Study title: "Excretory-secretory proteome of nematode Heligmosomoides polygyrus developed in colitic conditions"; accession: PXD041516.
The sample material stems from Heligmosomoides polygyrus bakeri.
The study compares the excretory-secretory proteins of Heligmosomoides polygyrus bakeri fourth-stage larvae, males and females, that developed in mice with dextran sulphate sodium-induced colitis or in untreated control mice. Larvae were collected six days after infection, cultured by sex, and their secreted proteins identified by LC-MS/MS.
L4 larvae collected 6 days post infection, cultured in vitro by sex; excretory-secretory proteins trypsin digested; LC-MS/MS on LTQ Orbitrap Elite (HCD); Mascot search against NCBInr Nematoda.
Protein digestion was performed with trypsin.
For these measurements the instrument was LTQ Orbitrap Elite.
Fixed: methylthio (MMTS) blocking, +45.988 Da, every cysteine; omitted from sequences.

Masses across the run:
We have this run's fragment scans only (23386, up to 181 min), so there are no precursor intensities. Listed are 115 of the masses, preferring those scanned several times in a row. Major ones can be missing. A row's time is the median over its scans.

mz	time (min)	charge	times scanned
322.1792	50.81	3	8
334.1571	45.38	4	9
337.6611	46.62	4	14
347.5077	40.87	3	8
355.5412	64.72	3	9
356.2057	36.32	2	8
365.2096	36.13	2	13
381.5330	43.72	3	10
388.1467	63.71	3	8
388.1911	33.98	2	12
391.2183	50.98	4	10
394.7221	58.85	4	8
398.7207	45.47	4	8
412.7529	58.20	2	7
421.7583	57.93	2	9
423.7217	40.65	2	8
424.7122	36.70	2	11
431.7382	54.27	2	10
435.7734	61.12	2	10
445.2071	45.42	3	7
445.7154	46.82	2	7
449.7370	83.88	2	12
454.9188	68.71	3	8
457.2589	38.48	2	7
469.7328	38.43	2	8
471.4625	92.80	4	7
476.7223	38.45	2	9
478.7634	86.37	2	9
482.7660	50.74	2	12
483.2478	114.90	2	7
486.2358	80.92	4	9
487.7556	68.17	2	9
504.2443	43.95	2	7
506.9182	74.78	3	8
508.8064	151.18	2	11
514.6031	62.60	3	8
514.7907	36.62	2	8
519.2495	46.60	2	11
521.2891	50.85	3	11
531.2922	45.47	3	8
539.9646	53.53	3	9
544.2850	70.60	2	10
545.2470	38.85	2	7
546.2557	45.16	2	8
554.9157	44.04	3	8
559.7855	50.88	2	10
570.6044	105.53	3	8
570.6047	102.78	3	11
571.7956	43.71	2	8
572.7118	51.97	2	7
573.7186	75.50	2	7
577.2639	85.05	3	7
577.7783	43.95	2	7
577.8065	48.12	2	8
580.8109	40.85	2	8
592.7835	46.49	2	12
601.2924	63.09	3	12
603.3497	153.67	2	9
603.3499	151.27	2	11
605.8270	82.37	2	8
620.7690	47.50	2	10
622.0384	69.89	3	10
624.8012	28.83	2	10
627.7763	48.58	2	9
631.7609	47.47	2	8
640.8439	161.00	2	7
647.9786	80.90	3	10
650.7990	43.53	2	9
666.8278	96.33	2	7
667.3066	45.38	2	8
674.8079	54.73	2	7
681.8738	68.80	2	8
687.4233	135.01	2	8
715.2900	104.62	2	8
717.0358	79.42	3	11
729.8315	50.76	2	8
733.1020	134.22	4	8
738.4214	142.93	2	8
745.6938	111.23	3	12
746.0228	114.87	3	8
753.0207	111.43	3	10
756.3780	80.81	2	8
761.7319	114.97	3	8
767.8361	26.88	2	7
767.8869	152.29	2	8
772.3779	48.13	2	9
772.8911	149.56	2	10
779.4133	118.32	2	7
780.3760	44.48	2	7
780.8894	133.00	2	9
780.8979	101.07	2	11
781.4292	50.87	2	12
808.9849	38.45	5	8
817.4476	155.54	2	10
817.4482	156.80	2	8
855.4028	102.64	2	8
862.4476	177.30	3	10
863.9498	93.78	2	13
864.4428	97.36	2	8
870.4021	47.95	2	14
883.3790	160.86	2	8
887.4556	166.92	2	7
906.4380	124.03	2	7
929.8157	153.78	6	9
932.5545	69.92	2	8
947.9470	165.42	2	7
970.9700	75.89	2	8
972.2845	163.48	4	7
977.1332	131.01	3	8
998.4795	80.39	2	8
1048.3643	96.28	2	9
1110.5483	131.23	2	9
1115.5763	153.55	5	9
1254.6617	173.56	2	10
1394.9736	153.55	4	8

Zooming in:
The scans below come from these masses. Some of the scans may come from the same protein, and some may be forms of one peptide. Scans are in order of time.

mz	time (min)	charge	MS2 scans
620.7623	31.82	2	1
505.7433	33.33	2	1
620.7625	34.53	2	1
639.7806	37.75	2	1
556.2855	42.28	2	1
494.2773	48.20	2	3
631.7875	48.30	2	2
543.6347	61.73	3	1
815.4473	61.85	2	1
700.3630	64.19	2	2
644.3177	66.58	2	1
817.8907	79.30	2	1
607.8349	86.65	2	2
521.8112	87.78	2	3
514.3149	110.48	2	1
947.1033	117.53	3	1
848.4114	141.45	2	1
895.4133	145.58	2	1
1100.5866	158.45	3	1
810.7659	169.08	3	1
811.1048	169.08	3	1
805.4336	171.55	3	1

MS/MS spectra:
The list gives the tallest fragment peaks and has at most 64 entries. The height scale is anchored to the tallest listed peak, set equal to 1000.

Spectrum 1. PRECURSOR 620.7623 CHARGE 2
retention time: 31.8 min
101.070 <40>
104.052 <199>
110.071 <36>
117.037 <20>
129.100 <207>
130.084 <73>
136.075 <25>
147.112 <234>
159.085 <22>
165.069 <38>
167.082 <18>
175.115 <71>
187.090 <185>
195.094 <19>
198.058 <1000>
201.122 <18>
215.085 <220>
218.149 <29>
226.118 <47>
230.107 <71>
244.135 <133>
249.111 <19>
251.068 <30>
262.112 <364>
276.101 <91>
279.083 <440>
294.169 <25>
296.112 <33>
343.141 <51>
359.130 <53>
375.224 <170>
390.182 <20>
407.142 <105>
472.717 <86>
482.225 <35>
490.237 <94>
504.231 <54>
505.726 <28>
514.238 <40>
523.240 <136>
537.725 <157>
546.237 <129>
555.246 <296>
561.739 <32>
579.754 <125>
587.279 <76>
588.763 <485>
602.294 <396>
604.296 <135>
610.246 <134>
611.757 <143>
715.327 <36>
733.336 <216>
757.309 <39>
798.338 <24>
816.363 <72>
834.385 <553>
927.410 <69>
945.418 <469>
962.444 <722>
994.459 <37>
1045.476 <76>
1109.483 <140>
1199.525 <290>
Peptide: MM[Oxidation]QTENDLDK [very likely, 95%]
Protein: Tropomyosin (A8D2L1)
Annotated peaks:
imm(Q)	101.070
imm(M)	104.052
y1-NH3	130.084
y1	147.112
b2-CH4SO	215.085
internal M[Oxidation]Q	276.101
b2	279.083
b3-CH4SO	343.141
y3	375.224
b3	407.142
y8-H2O(2+)	472.717
y9-CH4SO(2+)	523.240
y9-H2O(2+)	546.237
y9(2+)	555.246
precursor-CH4SO(2+)	588.763
y5	604.296
precursor-H2O(2+)	611.757
y6-H2O	715.327
y6	733.336
y7	834.385
y8-NH3	945.418
y8	962.444
y9-CH4SO	1045.476
y9	1109.483

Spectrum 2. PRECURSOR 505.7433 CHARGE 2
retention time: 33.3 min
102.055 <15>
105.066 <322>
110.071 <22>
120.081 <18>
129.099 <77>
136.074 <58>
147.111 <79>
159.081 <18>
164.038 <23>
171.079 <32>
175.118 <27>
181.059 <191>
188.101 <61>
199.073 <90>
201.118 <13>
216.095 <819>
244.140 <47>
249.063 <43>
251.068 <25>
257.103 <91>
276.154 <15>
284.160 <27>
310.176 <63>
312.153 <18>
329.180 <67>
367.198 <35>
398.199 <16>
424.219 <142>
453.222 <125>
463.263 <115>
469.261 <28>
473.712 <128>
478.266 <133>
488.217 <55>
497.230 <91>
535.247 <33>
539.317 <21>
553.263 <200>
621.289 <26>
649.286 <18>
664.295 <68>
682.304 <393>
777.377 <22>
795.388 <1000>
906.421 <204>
Peptide: SQLEEGGYK [near certain, 99%]
Protein: D-lactate dehydratase (HPBE_LOCUS6647, A0A183FID5)
Annotated peaks:
imm(E)	102.055
imm(Y)	136.074
y1	147.111
a2	188.101
b2-NH3	199.073
b2	216.095
y2	310.176
b3-NH3	312.153
b3	329.180
y3	367.198
y7(2+)	398.199
y4	424.219
y8-H2O(2+)	453.222
precursor-NH3(2+)	497.230
y5-H2O	535.247
y5	553.263
y6-H2O	664.295
y6	682.304
y7-H2O	777.377
y7	795.388
y8-NH3	906.421

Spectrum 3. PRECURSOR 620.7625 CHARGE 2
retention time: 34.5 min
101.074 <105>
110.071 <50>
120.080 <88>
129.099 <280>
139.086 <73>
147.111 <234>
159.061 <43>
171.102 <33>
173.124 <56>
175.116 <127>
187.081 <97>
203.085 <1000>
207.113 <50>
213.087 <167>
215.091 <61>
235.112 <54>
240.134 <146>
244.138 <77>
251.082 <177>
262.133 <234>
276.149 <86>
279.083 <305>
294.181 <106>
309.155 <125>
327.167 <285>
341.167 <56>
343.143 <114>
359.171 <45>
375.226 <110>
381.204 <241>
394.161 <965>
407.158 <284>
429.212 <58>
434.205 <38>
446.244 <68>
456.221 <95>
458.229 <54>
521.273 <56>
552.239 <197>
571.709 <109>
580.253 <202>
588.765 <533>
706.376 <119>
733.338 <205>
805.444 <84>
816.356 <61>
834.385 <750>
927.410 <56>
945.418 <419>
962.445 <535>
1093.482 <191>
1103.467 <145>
Same precursor as scan 1, but 3 min later. A modification may sit on another residue here, which would move the fragments between the two sites. Shared peaks include that scan's b2, y1, y3, y6, y7 and y8.
Peptide: M[Oxidation]MQTENDLDK [very likely, 90%]; alternatively MM[Oxidation]QTENDLDK [long shot, 5%]
Protein: Tropomyosin (A8D2L1)
Annotated peaks (best match):
y1	147.111
b2	279.083
b3-CH4SO	343.143
y3	375.226
precursor-CH4SO(2+)	588.765
y6	733.338
y7	834.385
y8-NH3	945.418
y8	962.445
y9	1093.482

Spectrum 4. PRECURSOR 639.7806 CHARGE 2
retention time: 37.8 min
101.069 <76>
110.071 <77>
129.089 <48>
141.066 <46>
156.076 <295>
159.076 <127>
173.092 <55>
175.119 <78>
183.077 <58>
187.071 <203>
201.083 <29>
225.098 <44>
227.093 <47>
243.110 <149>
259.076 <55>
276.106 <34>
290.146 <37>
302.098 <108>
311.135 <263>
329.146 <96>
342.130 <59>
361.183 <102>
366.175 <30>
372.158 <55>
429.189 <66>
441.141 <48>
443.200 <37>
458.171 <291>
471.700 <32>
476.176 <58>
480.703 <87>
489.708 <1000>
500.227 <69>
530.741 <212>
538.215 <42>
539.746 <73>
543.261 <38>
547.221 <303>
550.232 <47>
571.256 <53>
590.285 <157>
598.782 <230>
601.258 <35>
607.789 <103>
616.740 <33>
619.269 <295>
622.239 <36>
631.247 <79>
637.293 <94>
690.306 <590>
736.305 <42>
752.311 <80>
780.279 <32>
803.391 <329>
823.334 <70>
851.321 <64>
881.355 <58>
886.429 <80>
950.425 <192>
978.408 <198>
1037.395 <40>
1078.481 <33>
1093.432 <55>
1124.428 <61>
Peptide: EAQM[Oxidation]LAEEADR [very likely, 90%]
Protein: Tropomyosin (A8D2L1)
Annotated peaks:
imm(Q)	101.069
a2	173.092
y1	175.119
b2-H2O	183.077
y2	290.146
b3-H2O	311.135
b3	329.146
y3	361.183
b4-H2O	458.171
y9-H2O(2+)	530.741
y9(2+)	539.746
b5-H2O	571.256
y5-H2O	601.258
precursor-CH4SO(2+)	607.789
y5	619.269
y6	690.306
y7	803.391
y8-CH4SO	886.429
y8	950.425
y9	1078.481

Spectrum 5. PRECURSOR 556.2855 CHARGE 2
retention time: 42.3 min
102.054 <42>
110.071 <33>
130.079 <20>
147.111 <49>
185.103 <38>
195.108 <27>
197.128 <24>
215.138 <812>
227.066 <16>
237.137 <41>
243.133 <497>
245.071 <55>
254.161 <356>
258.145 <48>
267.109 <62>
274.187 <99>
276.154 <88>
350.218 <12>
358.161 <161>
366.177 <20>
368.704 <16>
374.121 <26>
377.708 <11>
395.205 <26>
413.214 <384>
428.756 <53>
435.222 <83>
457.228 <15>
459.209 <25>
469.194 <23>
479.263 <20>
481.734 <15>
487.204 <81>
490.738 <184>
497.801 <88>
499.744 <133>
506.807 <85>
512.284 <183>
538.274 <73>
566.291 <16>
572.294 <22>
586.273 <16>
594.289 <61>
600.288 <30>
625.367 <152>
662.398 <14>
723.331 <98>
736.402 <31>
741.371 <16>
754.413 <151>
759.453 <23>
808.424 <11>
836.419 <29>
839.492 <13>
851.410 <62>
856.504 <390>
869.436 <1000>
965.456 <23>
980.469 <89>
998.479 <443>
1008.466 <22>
Peptide: LEDELVHEK [near certain, 99%]
Protein: Tropomyosin (A8D2L1)
Annotated peaks:
imm(E)	102.054
imm(H)	110.071
y1	147.111
a2	215.138
b2	243.133
y2-H2O	258.145
internal HE	267.109
y2	276.154
internal LVH	350.218
b3	358.161
internal VHE	366.177
y6-H2O(2+)	368.704
internal EDE	374.121
y6(2+)	377.708
y3-H2O	395.205
y3	413.214
y7(2+)	435.222
internal DELV	457.228
a4	459.209
b4-H2O	469.194
internal ELVH	479.263
b4	487.204
y8-H2O(2+)	490.738
y8(2+)	499.744
y4	512.284
a5	572.294
b5	600.288
y5	625.367
y6-H2O	736.402
y6	754.413
a7	808.424
b7	836.419
y7	869.436
b8	965.456
y8-H2O	980.469
y8	998.479

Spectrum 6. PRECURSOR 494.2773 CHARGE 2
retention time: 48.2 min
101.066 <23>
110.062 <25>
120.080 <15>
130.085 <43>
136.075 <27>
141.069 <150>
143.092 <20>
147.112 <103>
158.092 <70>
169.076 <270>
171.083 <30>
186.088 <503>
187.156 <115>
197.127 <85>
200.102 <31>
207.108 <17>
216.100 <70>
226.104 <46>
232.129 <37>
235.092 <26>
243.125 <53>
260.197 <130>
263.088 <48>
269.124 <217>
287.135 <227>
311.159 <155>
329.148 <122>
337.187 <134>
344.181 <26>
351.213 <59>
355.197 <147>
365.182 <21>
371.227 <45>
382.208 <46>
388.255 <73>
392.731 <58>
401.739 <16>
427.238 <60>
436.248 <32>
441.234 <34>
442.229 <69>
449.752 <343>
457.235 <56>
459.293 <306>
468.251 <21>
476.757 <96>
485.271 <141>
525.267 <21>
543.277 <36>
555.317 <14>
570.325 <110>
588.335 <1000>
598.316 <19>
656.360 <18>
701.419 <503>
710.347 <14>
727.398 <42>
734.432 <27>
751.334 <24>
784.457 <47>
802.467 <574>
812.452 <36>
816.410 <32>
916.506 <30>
Peptide: ANTIEAQLK [near certain, 99%]
Protein: Tropomyosin (A8D2L1)
Annotated peaks:
y1-NH3	130.085
y1	147.112
a2	158.092
b2	186.088
internal AQ	200.102
y2	260.197
b3-H2O	269.124
b3	287.135
internal EAQ	329.148
internal TIE	344.181
y6(2+)	351.213
y3-NH3	371.227
b4-H2O	382.208
y3	388.255
y7-H2O(2+)	392.731
y7(2+)	401.739
internal IEAQ	442.229
y8-H2O(2+)	449.752
y4	459.293
precursor-H2O(2+)	485.271
y5-H2O	570.325
y5	588.335
y6	701.419
b7-H2O	710.347
y7-H2O	784.457
y7	802.467
y8	916.506

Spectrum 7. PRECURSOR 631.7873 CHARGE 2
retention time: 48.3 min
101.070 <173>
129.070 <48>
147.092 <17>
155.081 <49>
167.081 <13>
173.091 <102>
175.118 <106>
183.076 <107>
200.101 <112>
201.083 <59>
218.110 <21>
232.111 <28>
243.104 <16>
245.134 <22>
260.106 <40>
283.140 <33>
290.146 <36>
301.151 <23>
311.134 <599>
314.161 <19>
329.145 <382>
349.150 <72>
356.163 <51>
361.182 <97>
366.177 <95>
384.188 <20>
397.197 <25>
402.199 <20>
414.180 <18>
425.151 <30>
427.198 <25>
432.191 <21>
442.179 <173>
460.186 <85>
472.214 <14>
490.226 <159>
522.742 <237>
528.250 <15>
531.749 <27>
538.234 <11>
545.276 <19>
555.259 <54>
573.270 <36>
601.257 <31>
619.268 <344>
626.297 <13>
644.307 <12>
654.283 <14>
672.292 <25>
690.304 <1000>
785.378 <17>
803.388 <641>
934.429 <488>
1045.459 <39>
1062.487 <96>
Compared with scan 4, the neutral mass is about 15.99 Da lighter. The peaks in common include scan 4's b3, y1, y2, y3, y5, y6 and y7. Moved by the same mass, divided by the ion's charge: that scan's y8 to 934.429, y9 to 1062.487, y9(2+) to 531.749.
Peptide: EAQMLAEEADR [near certain, 99%]
Protein: Tropomyosin (A8D2L1)
Annotated peaks:
imm(Q)	101.070
a2	173.091
y1	175.118
b2-H2O	183.076
internal AQ	200.101
internal QM-CO	232.111
internal ML	245.134
internal QM	260.106
y2	290.146
a3	301.151
b3-H2O	311.134
b3	329.145
y3	361.182
y7(2+)	402.199
a4	432.191
b4-H2O	442.179
b4	460.186
y4-H2O	472.214
y4	490.226
y9-H2O(2+)	522.742
y9(2+)	531.749
a5	545.276
b5-H2O	555.259
b5	573.270
y5-H2O	601.257
y5	619.268
b6-H2O	626.297
b6	644.307
y6-H2O	672.292
y6	690.304
y7-H2O	785.378
y7	803.388
y8	934.429
y9-NH3	1045.459
y9	1062.487

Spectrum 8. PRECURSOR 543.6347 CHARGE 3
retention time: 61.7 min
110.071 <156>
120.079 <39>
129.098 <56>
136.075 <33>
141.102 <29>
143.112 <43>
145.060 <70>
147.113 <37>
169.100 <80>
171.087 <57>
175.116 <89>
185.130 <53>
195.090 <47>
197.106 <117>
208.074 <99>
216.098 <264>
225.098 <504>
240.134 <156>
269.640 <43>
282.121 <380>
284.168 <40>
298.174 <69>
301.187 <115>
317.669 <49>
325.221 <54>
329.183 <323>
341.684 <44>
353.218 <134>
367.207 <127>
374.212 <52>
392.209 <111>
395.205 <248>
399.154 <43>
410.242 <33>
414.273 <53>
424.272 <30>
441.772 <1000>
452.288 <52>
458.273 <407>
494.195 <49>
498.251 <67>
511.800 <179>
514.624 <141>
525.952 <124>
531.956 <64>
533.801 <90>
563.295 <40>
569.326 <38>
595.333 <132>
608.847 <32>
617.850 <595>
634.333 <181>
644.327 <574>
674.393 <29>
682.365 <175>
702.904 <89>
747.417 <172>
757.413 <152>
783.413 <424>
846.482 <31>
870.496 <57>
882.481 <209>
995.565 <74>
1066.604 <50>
Peptide: SHGIPAALVTSHPSVR [near certain, 99%]
Protein: D-lactate dehydratase (HPBE_LOCUS6647, A0A183FID5)
Annotated peaks:
imm(H)	110.071
internal AL	185.130
internal HG	195.090
a2	197.106
b2	225.098
internal PAA	240.134
b3	282.121
b7(2+)	317.669
y6(2+)	341.684
internal IPAA	353.218
a4	367.207
b8(2+)	374.212
y7(2+)	392.209
b4	395.205
internal PAALV	452.288
y4	458.273
y15(3+)	514.624
y10(2+)	533.801
b6	563.295
y11(2+)	569.326
y5	595.333
y12-H2O(2+)	608.847
y12(2+)	617.850
b7	634.333
y13(2+)	674.393
y6	682.365
y14(2+)	702.904
b8	747.417
y7	783.413
b9	846.482
y8	882.481
y9	995.565
y10	1066.604

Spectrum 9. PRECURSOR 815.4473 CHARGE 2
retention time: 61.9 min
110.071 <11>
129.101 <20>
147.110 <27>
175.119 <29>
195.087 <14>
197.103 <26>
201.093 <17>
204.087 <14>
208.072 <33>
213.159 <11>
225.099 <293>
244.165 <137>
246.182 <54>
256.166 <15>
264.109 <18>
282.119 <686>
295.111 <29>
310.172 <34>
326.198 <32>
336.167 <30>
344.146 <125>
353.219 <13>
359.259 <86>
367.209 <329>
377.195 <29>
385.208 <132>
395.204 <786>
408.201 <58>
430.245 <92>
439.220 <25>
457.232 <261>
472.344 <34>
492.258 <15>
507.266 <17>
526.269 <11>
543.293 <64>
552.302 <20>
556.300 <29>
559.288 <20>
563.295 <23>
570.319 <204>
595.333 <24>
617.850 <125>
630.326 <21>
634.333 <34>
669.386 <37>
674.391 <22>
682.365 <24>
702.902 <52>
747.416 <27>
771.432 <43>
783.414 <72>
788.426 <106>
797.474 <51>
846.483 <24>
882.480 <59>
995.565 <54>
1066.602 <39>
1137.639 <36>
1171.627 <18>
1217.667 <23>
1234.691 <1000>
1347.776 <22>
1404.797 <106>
Peptide: SHGIPAALVTSHPSVR picked at isotope +1 [near certain, 99%]
Protein: D-lactate dehydratase (HPBE_LOCUS6647, A0A183FID5)
Annotated peaks:
imm(H)	110.071
y1	175.119
internal HG	195.087
a2	197.103
internal LV	213.159
b2	225.099
internal AAL	256.166
b3-H2O	264.109
b3	282.119
internal IPAA	353.219
a4	367.209
b4-H2O	377.195
b4	395.204
b5	492.258
b6	563.295
y5	595.333
y12(2+)	617.850
b7	634.333
y13(2+)	674.391
y6	682.365
y14(2+)	702.902
b8	747.416
y15(2+)	771.432
y7	783.414
b9	846.483
y8	882.480
y9	995.565
y10	1066.602
y11	1137.639
b12	1171.627
y12-NH3	1217.667
y12	1234.691
y13	1347.776
y14	1404.797

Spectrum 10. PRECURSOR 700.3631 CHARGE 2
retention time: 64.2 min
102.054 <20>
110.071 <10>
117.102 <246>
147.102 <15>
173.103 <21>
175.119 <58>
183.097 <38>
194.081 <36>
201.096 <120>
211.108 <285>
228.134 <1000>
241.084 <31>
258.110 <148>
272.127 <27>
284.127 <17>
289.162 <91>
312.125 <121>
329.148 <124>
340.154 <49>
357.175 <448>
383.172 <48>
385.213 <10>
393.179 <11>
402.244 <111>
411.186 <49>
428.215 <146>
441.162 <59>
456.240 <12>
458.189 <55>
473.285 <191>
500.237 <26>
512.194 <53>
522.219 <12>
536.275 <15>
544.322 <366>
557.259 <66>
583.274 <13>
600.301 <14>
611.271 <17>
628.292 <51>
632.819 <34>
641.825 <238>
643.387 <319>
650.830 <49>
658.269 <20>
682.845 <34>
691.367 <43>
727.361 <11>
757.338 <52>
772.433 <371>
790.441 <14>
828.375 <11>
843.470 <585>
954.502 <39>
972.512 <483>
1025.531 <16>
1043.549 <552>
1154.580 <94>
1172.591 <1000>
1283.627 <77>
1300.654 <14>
Peptide: VQEAEAEVAALNR [near certain, 99%]
Protein: Tropomyosin (A8D2L1)
Annotated peaks:
imm(E)	102.054
y1	175.119
b2-NH3	211.108
b2	228.134
internal QE	258.110
internal AEA	272.127
y2	289.162
internal QEA	329.148
b3-NH3	340.154
b3	357.175
y3	402.244
b4-NH3	411.186
b4	428.215
internal QEAE	458.189
y4	473.285
y5	544.322
b5	557.259
a6	600.301
b6-NH3	611.271
b6	628.292
y12-H2O(2+)	641.825
y6	643.387
y12(2+)	650.830
b7	757.338
y7	772.433
y8	843.470
y9-H2O	954.502
y9	972.512
y10-H2O	1025.531
y10	1043.549
y11-H2O	1154.580
y11	1172.591
y12-NH3	1283.627
y12	1300.654

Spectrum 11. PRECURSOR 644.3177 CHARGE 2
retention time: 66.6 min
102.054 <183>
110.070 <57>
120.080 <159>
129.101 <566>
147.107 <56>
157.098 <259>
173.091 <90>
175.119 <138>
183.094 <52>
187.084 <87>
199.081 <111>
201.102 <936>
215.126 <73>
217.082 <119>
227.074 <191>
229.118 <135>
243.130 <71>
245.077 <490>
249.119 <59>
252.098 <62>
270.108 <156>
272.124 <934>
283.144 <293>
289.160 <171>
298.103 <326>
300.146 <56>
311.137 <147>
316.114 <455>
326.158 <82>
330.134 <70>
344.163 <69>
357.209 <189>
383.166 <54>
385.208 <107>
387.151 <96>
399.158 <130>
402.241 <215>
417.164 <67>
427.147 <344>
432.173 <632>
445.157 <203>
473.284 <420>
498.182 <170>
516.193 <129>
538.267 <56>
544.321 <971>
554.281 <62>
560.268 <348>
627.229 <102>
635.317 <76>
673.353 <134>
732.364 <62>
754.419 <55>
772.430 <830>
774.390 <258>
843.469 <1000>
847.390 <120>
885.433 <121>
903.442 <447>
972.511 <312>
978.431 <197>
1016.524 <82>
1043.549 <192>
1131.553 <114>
Peptide: EDAEAEVAALNR [very likely, 90%]
Protein: a variant or close relative of Tropomyosin (A8D2L1)
Annotated peaks:
a1	102.054
y1	175.119
a2	217.082
internal EV	229.118
b2	245.077
internal AEA	272.124
y2	289.160
b3-H2O	298.103
b3	316.114
internal DAEA	387.151
a4	417.164
b4-H2O	427.147
b4	445.157
y4	473.284
b5-H2O	498.182
b5	516.193
y5	544.321
b6-H2O	627.229
y7-H2O	754.419
y7	772.430
y8	843.469
y9	972.511
y10	1043.549

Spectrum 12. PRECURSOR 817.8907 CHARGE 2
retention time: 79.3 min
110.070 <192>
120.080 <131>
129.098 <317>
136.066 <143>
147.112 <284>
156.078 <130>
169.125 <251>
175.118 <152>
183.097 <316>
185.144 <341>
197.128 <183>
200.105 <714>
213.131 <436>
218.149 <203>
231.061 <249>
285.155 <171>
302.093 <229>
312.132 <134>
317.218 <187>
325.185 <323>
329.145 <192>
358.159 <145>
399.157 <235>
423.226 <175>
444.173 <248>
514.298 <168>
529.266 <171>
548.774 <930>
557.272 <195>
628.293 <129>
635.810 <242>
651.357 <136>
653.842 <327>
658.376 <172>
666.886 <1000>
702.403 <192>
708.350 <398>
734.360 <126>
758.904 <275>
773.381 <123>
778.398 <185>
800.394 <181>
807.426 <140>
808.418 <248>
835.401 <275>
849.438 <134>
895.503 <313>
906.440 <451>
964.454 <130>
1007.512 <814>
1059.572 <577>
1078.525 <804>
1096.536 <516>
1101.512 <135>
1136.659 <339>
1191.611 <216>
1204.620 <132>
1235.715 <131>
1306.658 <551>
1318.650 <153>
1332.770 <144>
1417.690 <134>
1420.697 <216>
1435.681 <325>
Peptide: AQEDLATATSQ[Deamidated]LEEK [very likely, 90%]
Protein: Tropomyosin (A8D2L1)
Annotated peaks:
y1	147.112
b2	200.105
b3	329.145
internal EDL	358.159
b4	444.173
b6	628.293
y6	734.360
y7	835.401
y8	906.440
y10	1078.525
y11	1191.611
y12	1306.658
y13-H2O	1417.690
y13	1435.681

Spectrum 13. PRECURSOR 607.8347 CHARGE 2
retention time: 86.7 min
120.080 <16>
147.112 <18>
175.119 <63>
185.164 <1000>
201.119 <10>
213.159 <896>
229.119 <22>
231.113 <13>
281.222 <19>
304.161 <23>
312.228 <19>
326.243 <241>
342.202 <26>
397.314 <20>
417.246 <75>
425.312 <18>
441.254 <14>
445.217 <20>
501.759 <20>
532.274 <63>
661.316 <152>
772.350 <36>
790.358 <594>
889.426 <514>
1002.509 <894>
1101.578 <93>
Peptide: IVLVEEDLER [near certain, 99%]
Protein: a variant or close relative of Tropomyosin (A8D2L1)
Annotated peaks:
y1	175.119
a2	185.164
b2	213.159
internal VE	229.119
y2	304.161
internal VLV	312.228
b3	326.243
internal LVE	342.202
a4	397.314
y3	417.246
b4	425.312
y7(2+)	445.217
y8(2+)	501.759
y4	532.274
y5	661.316
y6-H2O	772.350
y6	790.358
y7	889.426
y8	1002.509
y9	1101.578

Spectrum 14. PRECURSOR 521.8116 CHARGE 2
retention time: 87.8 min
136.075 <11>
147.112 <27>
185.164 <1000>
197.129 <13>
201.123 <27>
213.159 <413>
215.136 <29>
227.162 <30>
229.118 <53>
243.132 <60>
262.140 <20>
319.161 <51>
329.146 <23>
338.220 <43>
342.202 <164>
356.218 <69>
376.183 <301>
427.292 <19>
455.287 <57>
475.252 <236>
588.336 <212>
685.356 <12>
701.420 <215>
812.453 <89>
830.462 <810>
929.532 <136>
Peptide: LVELLVGGDK [near certain, 99%]
Protein: D-lactate dehydratase (HPBE_LOCUS6647, A0A183FID5)
Annotated peaks:
y1	147.112
a2	185.164
internal VE-CO	201.123
b2	213.159
internal VE	229.118
internal EL	243.132
y2	262.140
y3	319.161
internal VGGD	329.146
b3	342.202
internal ELL	356.218
y4	376.183
a4	427.292
b4	455.287
y5	475.252
y6	588.336
y7	701.420
y8-H2O	812.453
y8	830.462
y9	929.532

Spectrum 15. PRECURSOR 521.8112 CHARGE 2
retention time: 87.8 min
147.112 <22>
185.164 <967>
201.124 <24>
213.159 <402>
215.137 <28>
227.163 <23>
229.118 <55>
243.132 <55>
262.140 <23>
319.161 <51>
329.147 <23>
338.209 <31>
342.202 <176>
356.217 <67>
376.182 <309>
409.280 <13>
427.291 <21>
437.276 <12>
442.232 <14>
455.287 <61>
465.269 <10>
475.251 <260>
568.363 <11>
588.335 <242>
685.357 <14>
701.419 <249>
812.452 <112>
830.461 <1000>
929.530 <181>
The same precursor as scan 14 and at about the same time. Shared peaks include scan 14's y2, y3, y4, y5, y6, y7, y8 and y9.
Peptide: LVELLVGGDK [near certain, 99%]
Protein: D-lactate dehydratase (HPBE_LOCUS6647, A0A183FID5)
Annotated peaks:
y1	147.112
a2	185.164
internal VE-CO	201.124
b2	213.159
internal EL-CO	215.137
internal VE	229.118
internal EL	243.132
y2	262.140
y3	319.161
internal VGGD	329.147
internal ELL-H2O	338.209
b3	342.202
internal ELL	356.217
y4	376.182
a4	427.291
b4-H2O	437.276
b4	455.287
y9(2+)	465.269
y5	475.251
y6	588.335
y7	701.419
y8-H2O	812.452
y8	830.461
y9	929.530

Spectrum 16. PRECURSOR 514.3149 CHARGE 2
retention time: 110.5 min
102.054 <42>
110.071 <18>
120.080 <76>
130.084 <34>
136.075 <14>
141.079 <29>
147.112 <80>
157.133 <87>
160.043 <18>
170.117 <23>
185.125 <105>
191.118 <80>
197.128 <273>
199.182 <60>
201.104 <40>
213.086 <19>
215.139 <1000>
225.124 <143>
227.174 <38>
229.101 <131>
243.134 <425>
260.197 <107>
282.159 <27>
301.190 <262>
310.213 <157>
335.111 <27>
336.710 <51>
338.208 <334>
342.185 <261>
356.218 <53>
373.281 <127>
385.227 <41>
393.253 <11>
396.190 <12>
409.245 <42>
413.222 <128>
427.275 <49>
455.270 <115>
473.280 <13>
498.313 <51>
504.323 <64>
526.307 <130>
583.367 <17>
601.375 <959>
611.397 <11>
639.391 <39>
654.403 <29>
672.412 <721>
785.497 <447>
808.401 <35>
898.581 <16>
Peptide: ELIAPMLLK [near certain, 99%]
Protein: D-lactate dehydratase (HPBE_LOCUS6647, A0A183FID5)
Annotated peaks:
a1	102.054
y1	147.112
internal LI-CO	199.182
internal PM-CO	201.104
a2	215.139
b2-H2O	225.124
internal LI	227.174
internal PM	229.101
b2	243.134
y2	260.197
y5(2+)	301.190
y6(2+)	336.710
b3-H2O	338.208
internal PML	342.185
b3	356.218
y3	373.281
y7(2+)	393.253
b4-H2O	409.245
internal IAPM	413.222
internal PMLL	455.270
y4	504.323
y5	601.375
y6	672.412
y7	785.497
y8	898.581

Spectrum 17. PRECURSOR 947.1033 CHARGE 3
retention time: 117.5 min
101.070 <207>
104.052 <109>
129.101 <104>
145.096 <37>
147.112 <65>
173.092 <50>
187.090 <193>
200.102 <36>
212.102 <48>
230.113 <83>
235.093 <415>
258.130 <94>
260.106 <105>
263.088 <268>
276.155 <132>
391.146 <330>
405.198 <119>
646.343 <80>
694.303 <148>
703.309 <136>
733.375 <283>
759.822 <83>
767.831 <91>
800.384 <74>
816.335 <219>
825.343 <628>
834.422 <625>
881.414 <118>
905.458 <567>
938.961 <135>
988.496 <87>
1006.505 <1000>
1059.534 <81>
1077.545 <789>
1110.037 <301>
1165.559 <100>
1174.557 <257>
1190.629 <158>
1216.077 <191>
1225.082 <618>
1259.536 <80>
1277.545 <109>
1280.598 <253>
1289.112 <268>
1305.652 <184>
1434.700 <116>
Peptide: MMQTENDLDKAQEDLATATSQLEEK [near certain, 99%]
Protein: Tropomyosin (A8D2L1)
Annotated peaks:
imm(Q)	101.070
imm(M)	104.052
y1-H2O	129.101
internal AT-CO	145.096
y1	147.112
internal AT	173.092
internal AQ	200.102
internal QT-H2O	212.102
internal QT	230.113
a2	235.093
internal MQ	260.106
b2	263.088
y2	276.155
b3	391.146
y3	405.198
y5	646.343
b12-H2O(2+)	694.303
b12(2+)	703.309
y6	733.375
b13(2+)	767.831
b14-H2O(2+)	816.335
b14(2+)	825.343
y7	834.422
y8	905.458
y17(2+)	938.961
y9-H2O	988.496
y9	1006.505
y10-H2O	1059.534
y10	1077.545
y20(2+)	1110.037
y21-H2O(2+)	1165.559
y21(2+)	1174.557
y11	1190.629
y22-H2O(2+)	1216.077
y22(2+)	1225.082
b11-H2O	1259.536
b11	1277.545
y23-NH3(2+)	1280.598
y23(2+)	1289.112
y12	1305.652
y13	1434.700

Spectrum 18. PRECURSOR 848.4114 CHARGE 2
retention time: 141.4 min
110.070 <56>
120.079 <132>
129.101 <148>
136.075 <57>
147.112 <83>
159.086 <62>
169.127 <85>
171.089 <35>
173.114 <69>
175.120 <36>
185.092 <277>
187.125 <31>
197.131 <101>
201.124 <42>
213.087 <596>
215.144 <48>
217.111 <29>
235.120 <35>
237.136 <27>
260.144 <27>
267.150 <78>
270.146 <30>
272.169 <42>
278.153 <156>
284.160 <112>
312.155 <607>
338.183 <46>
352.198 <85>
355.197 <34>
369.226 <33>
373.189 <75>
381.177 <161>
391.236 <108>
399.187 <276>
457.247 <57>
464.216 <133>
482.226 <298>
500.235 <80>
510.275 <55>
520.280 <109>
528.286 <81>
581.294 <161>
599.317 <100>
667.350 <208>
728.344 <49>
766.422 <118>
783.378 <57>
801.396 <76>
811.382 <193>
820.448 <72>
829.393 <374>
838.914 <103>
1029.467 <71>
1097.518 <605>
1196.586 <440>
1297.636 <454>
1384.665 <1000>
Peptide: DPVSTVDSEVFEIMK [near certain, 99%]
Protein: Serine hydroxymethyltransferase (HPBE_LOCUS19947, A0A183GCN6)
Annotated peaks:
imm(F)	120.079
y1-H2O	129.101
y1	147.112
a2	185.092
internal TV	201.124
b2	213.087
y2-H2O	260.144
y2	278.153
a3	284.160
b3	312.155
b4-H2O	381.177
y3	391.236
b4	399.187
b5-H2O	482.226
b5	500.235
y4	520.280
b6-H2O	581.294
y5	667.350
y6	766.422
b10	1029.467
y9	1097.518
y10	1196.586
y11	1297.636
y12	1384.665

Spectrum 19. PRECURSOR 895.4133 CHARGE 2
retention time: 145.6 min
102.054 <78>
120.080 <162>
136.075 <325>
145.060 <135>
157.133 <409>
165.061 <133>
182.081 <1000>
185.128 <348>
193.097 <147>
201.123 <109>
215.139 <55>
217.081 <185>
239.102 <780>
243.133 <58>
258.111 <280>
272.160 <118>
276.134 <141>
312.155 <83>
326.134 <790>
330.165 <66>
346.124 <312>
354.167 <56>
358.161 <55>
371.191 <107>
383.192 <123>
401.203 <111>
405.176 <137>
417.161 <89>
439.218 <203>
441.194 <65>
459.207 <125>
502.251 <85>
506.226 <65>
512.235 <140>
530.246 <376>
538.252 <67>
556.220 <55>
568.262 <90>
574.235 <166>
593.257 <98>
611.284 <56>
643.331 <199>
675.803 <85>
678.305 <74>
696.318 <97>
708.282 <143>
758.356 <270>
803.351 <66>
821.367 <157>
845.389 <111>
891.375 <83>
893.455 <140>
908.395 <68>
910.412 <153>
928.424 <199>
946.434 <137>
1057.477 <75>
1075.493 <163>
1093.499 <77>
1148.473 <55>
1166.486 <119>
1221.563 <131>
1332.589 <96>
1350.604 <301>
Peptide: AISEELDSTFQELSGY picked at isotope +1 [near certain, 99%]
Protein: Tropomyosin (A8D2L1)
Annotated peaks:
imm(E)	102.054
imm(F)	120.080
imm(Y)	136.075
internal SG	145.060
a2	157.133
y1	182.081
b2	185.128
internal IS	201.123
internal EL-CO	215.139
internal SE	217.081
y2	239.102
internal EL	243.133
b3	272.160
internal FQ	276.134
internal ISE-H2O	312.155
y3	326.134
internal ISE	330.165
internal SEE	346.124
internal ELD	358.161
internal QEL	371.191
b4-H2O	383.192
b4	401.203
internal FQE	405.176
y4	439.218
internal ISEE	459.207
a5	502.251
internal TFQE	506.226
b5-H2O	512.235
b5	530.246
y5	568.262
b6	643.331
y6-H2O	678.305
y6	696.318
b7	758.356
b8	845.389
b9-H2O	928.424
b9	946.434
b10-H2O	1075.493
b10	1093.499
b11	1221.563
b12-H2O	1332.589
b12	1350.604

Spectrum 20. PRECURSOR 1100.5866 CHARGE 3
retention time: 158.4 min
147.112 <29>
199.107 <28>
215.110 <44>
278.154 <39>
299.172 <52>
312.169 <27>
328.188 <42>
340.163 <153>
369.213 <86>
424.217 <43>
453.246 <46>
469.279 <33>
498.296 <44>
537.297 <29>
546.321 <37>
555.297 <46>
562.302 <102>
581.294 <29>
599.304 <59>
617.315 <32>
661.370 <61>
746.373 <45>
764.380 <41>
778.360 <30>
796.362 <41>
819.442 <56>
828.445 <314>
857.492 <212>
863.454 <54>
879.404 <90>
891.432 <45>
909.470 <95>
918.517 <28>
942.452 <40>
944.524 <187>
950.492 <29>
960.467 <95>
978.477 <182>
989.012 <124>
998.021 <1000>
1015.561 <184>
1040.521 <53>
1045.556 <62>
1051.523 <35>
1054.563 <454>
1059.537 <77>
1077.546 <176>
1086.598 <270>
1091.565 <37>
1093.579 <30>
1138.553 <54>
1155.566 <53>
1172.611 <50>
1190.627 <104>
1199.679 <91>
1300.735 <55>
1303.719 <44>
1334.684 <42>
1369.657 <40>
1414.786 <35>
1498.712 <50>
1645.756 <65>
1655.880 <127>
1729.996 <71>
Peptide: DVLSTTFDVVILPGGQPGSNTLAASPVVGQVMK picked at isotope +2 [near certain, 99%]
Protein: D-lactate dehydratase (HPBE_LOCUS6647, A0A183FID5)
Annotated peaks:
y1	147.112
y2	278.154
b3	328.188
internal PGGQ	340.163
y5	562.302
b6-H2O	599.304
b6	617.315
y6	661.370
b7-H2O	746.373
b7	764.380
y17-H2O(2+)	819.442
y17(2+)	828.445
y8	857.492
b8	879.404
y9	944.524
b9-H2O	960.467
b9	978.477
y21-H2O(2+)	989.012
y21(2+)	998.021
y10	1015.561
y22-H2O(2+)	1045.556
y22(2+)	1054.563
b10-H2O	1059.537
b10	1077.546
y11	1086.598
b11-H2O	1172.611
b11	1190.627
y12	1199.679
y13	1300.735
b12	1303.719
y14	1414.786
y17	1655.880

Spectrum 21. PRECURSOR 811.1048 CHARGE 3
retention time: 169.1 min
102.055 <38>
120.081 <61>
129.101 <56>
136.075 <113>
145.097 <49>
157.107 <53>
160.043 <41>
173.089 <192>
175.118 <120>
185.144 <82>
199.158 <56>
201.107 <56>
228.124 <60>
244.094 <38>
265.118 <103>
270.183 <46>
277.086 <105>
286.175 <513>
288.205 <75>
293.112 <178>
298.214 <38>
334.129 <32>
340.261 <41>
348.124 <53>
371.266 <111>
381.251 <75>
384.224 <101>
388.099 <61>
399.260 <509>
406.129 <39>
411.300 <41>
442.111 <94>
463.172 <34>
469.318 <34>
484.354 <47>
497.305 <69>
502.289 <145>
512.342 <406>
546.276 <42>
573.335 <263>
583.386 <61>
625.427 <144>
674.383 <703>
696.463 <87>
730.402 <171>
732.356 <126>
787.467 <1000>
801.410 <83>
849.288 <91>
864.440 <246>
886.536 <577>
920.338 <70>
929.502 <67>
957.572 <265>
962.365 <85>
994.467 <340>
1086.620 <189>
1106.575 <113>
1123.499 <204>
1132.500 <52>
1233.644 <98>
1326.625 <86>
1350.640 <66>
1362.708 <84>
Peptide: TALLILADGAEEM[Oxidation]EAVITADVLR picked at isotope +1 [very likely, 90%]
Protein: D-lactate dehydratase (HPBE_LOCUS6647, A0A183FID5)
Annotated peaks:
imm(E)	102.055
a2	145.097
y1-H2O	157.107
b2	173.089
y1	175.118
internal ADG	244.094
internal EM[Oxidation]	277.086
b3	286.175
y2	288.205
internal ALL	298.214
internal LLI	340.261
internal M[Oxidation]EA	348.124
a4	371.266
b4-H2O	381.251
b4	399.260
internal EEM[Oxidation]	406.129
y4	502.289
b5	512.342
y5	573.335
b6	625.427
y6	674.383
b7	696.463
y7	787.467
y15-H2O(2+)	801.410
y8	886.536
y9	957.572
y10	1086.620
y11	1233.644
y12	1362.708

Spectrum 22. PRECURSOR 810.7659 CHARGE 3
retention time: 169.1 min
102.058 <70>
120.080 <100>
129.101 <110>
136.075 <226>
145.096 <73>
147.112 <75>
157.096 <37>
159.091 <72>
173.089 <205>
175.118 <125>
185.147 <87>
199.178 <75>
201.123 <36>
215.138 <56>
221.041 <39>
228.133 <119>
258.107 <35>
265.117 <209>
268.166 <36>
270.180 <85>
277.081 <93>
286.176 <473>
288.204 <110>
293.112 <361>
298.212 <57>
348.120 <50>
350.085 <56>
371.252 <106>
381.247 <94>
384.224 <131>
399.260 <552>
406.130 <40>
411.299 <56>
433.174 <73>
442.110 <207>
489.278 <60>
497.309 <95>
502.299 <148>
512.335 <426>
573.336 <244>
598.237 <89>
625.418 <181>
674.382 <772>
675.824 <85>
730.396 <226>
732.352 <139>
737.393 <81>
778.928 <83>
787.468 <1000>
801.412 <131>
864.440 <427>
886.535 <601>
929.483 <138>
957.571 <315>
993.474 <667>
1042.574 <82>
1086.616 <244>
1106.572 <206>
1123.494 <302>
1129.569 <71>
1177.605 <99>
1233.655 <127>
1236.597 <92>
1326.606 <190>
Peptide: TALLILADGAEEM[Oxidation]EAVITADVLR [near certain, 99%]
Protein: D-lactate dehydratase (HPBE_LOCUS6647, A0A183FID5)
Annotated peaks:
a2	145.096
b2	173.089
y1	175.118
internal IT	215.138
internal GAE	258.107
b3-H2O	268.166
b3	286.176
y2	288.204
internal ALL	298.212
internal M[Oxidation]EA	348.120
b4-H2O	381.247
b4	399.260
internal EEM[Oxidation]	406.130
internal ALLI	411.299
y4	502.299
y5	573.336
b6	625.418
y6	674.382
y7	787.468
y8	886.535
y9	957.571
y10	1086.616
y11	1233.655

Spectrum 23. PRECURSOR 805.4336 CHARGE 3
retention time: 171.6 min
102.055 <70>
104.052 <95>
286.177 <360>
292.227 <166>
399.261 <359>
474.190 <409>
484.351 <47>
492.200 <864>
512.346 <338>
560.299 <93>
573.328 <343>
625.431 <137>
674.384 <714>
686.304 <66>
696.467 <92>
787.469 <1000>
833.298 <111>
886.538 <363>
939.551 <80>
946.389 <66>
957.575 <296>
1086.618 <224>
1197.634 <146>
Compared with scan 22, the neutral mass is about 16.00 Da lighter. Shared peaks include scan 22's b3, b4, b6, y6, y7, y8, y9 and y10.
Peptide: TALLILADGAEEMEAVITADVLR [near certain, 99%]
Protein: D-lactate dehydratase (HPBE_LOCUS6647, A0A183FID5)
Annotated peaks:
imm(E)	102.055
imm(M)	104.052
b3	286.177
b4	399.261
a5	484.351
b5	512.346
b6	625.431
y6	674.384
b7	696.467
y7	787.469
y8	886.538
b10	939.551
y9	957.575
y10	1086.618
b12	1197.634

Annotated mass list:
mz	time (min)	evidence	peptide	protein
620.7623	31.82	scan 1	MM[Oxidation]QTENDLDK	Tropomyosin (A8D2L1)
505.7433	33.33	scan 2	SQLEEGGYK	D-lactate dehydratase (A0A183FID5)
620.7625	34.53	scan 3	M[Oxidation]MQTENDLDK (site uncertain)	Tropomyosin (A8D2L1)
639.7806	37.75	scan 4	EAQM[Oxidation]LAEEADR	Tropomyosin (A8D2L1)
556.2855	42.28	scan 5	LEDELVHEK	Tropomyosin (A8D2L1)
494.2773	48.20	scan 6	ANTIEAQLK	Tropomyosin (A8D2L1)
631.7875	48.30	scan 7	EAQMLAEEADR	Tropomyosin (A8D2L1)
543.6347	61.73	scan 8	SHGIPAALVTSHPSVR	D-lactate dehydratase (A0A183FID5)
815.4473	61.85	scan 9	SHGIPAALVTSHPSVR picked at isotope +1	D-lactate dehydratase (A0A183FID5)
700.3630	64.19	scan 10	VQEAEAEVAALNR	Tropomyosin (A8D2L1)
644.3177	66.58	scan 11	EDAEAEVAALNR	a variant or close relative of Tropomyosin (A8D2L1)
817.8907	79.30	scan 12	AQEDLATATSQ[Deamidated]LEEK	Tropomyosin (A8D2L1)
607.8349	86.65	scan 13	IVLVEEDLER	a variant or close relative of Tropomyosin (A8D2L1)
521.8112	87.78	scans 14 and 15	LVELLVGGDK	D-lactate dehydratase (A0A183FID5)
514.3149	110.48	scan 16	ELIAPMLLK	D-lactate dehydratase (A0A183FID5)
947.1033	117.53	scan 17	MMQTENDLDKAQEDLATATSQLEEK	Tropomyosin (A8D2L1)
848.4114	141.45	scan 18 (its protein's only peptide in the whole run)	DPVSTVDSEVFEIMK	Serine hydroxymethyltransferase (A0A183GCN6) (rests on one peptide)
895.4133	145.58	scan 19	AISEELDSTFQELSGY picked at isotope +1	Tropomyosin (A8D2L1)
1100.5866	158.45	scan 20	DVLSTTFDVVILPGGQPGSNTLAASPVVGQVMK picked at isotope +2	D-lactate dehydratase (A0A183FID5)
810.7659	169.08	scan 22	TALLILADGAEEM[Oxidation]EAVITADVLR	D-lactate dehydratase (A0A183FID5)
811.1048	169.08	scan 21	TALLILADGAEEM[Oxidation]EAVITADVLR picked at isotope +1	D-lactate dehydratase (A0A183FID5)
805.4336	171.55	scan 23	TALLILADGAEEMEAVITADVLR	D-lactate dehydratase (A0A183FID5)

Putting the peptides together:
- Scans 1, 3, 4, 5, 6, 7, 10, 11, 12, 13, 17 and 19: 10 peptides of Tropomyosin (A8D2L1) or of its close relatives.
- Scans 2, 8, 9, 14, 15, 16, 20, 21, 22 and 23: 6 peptides of D-lactate dehydratase (HPBE_LOCUS6647, A0A183FID5). These scans cover residues 4-26, 59-91, 112-136, 164-173 and 176-184 of its 185 residues.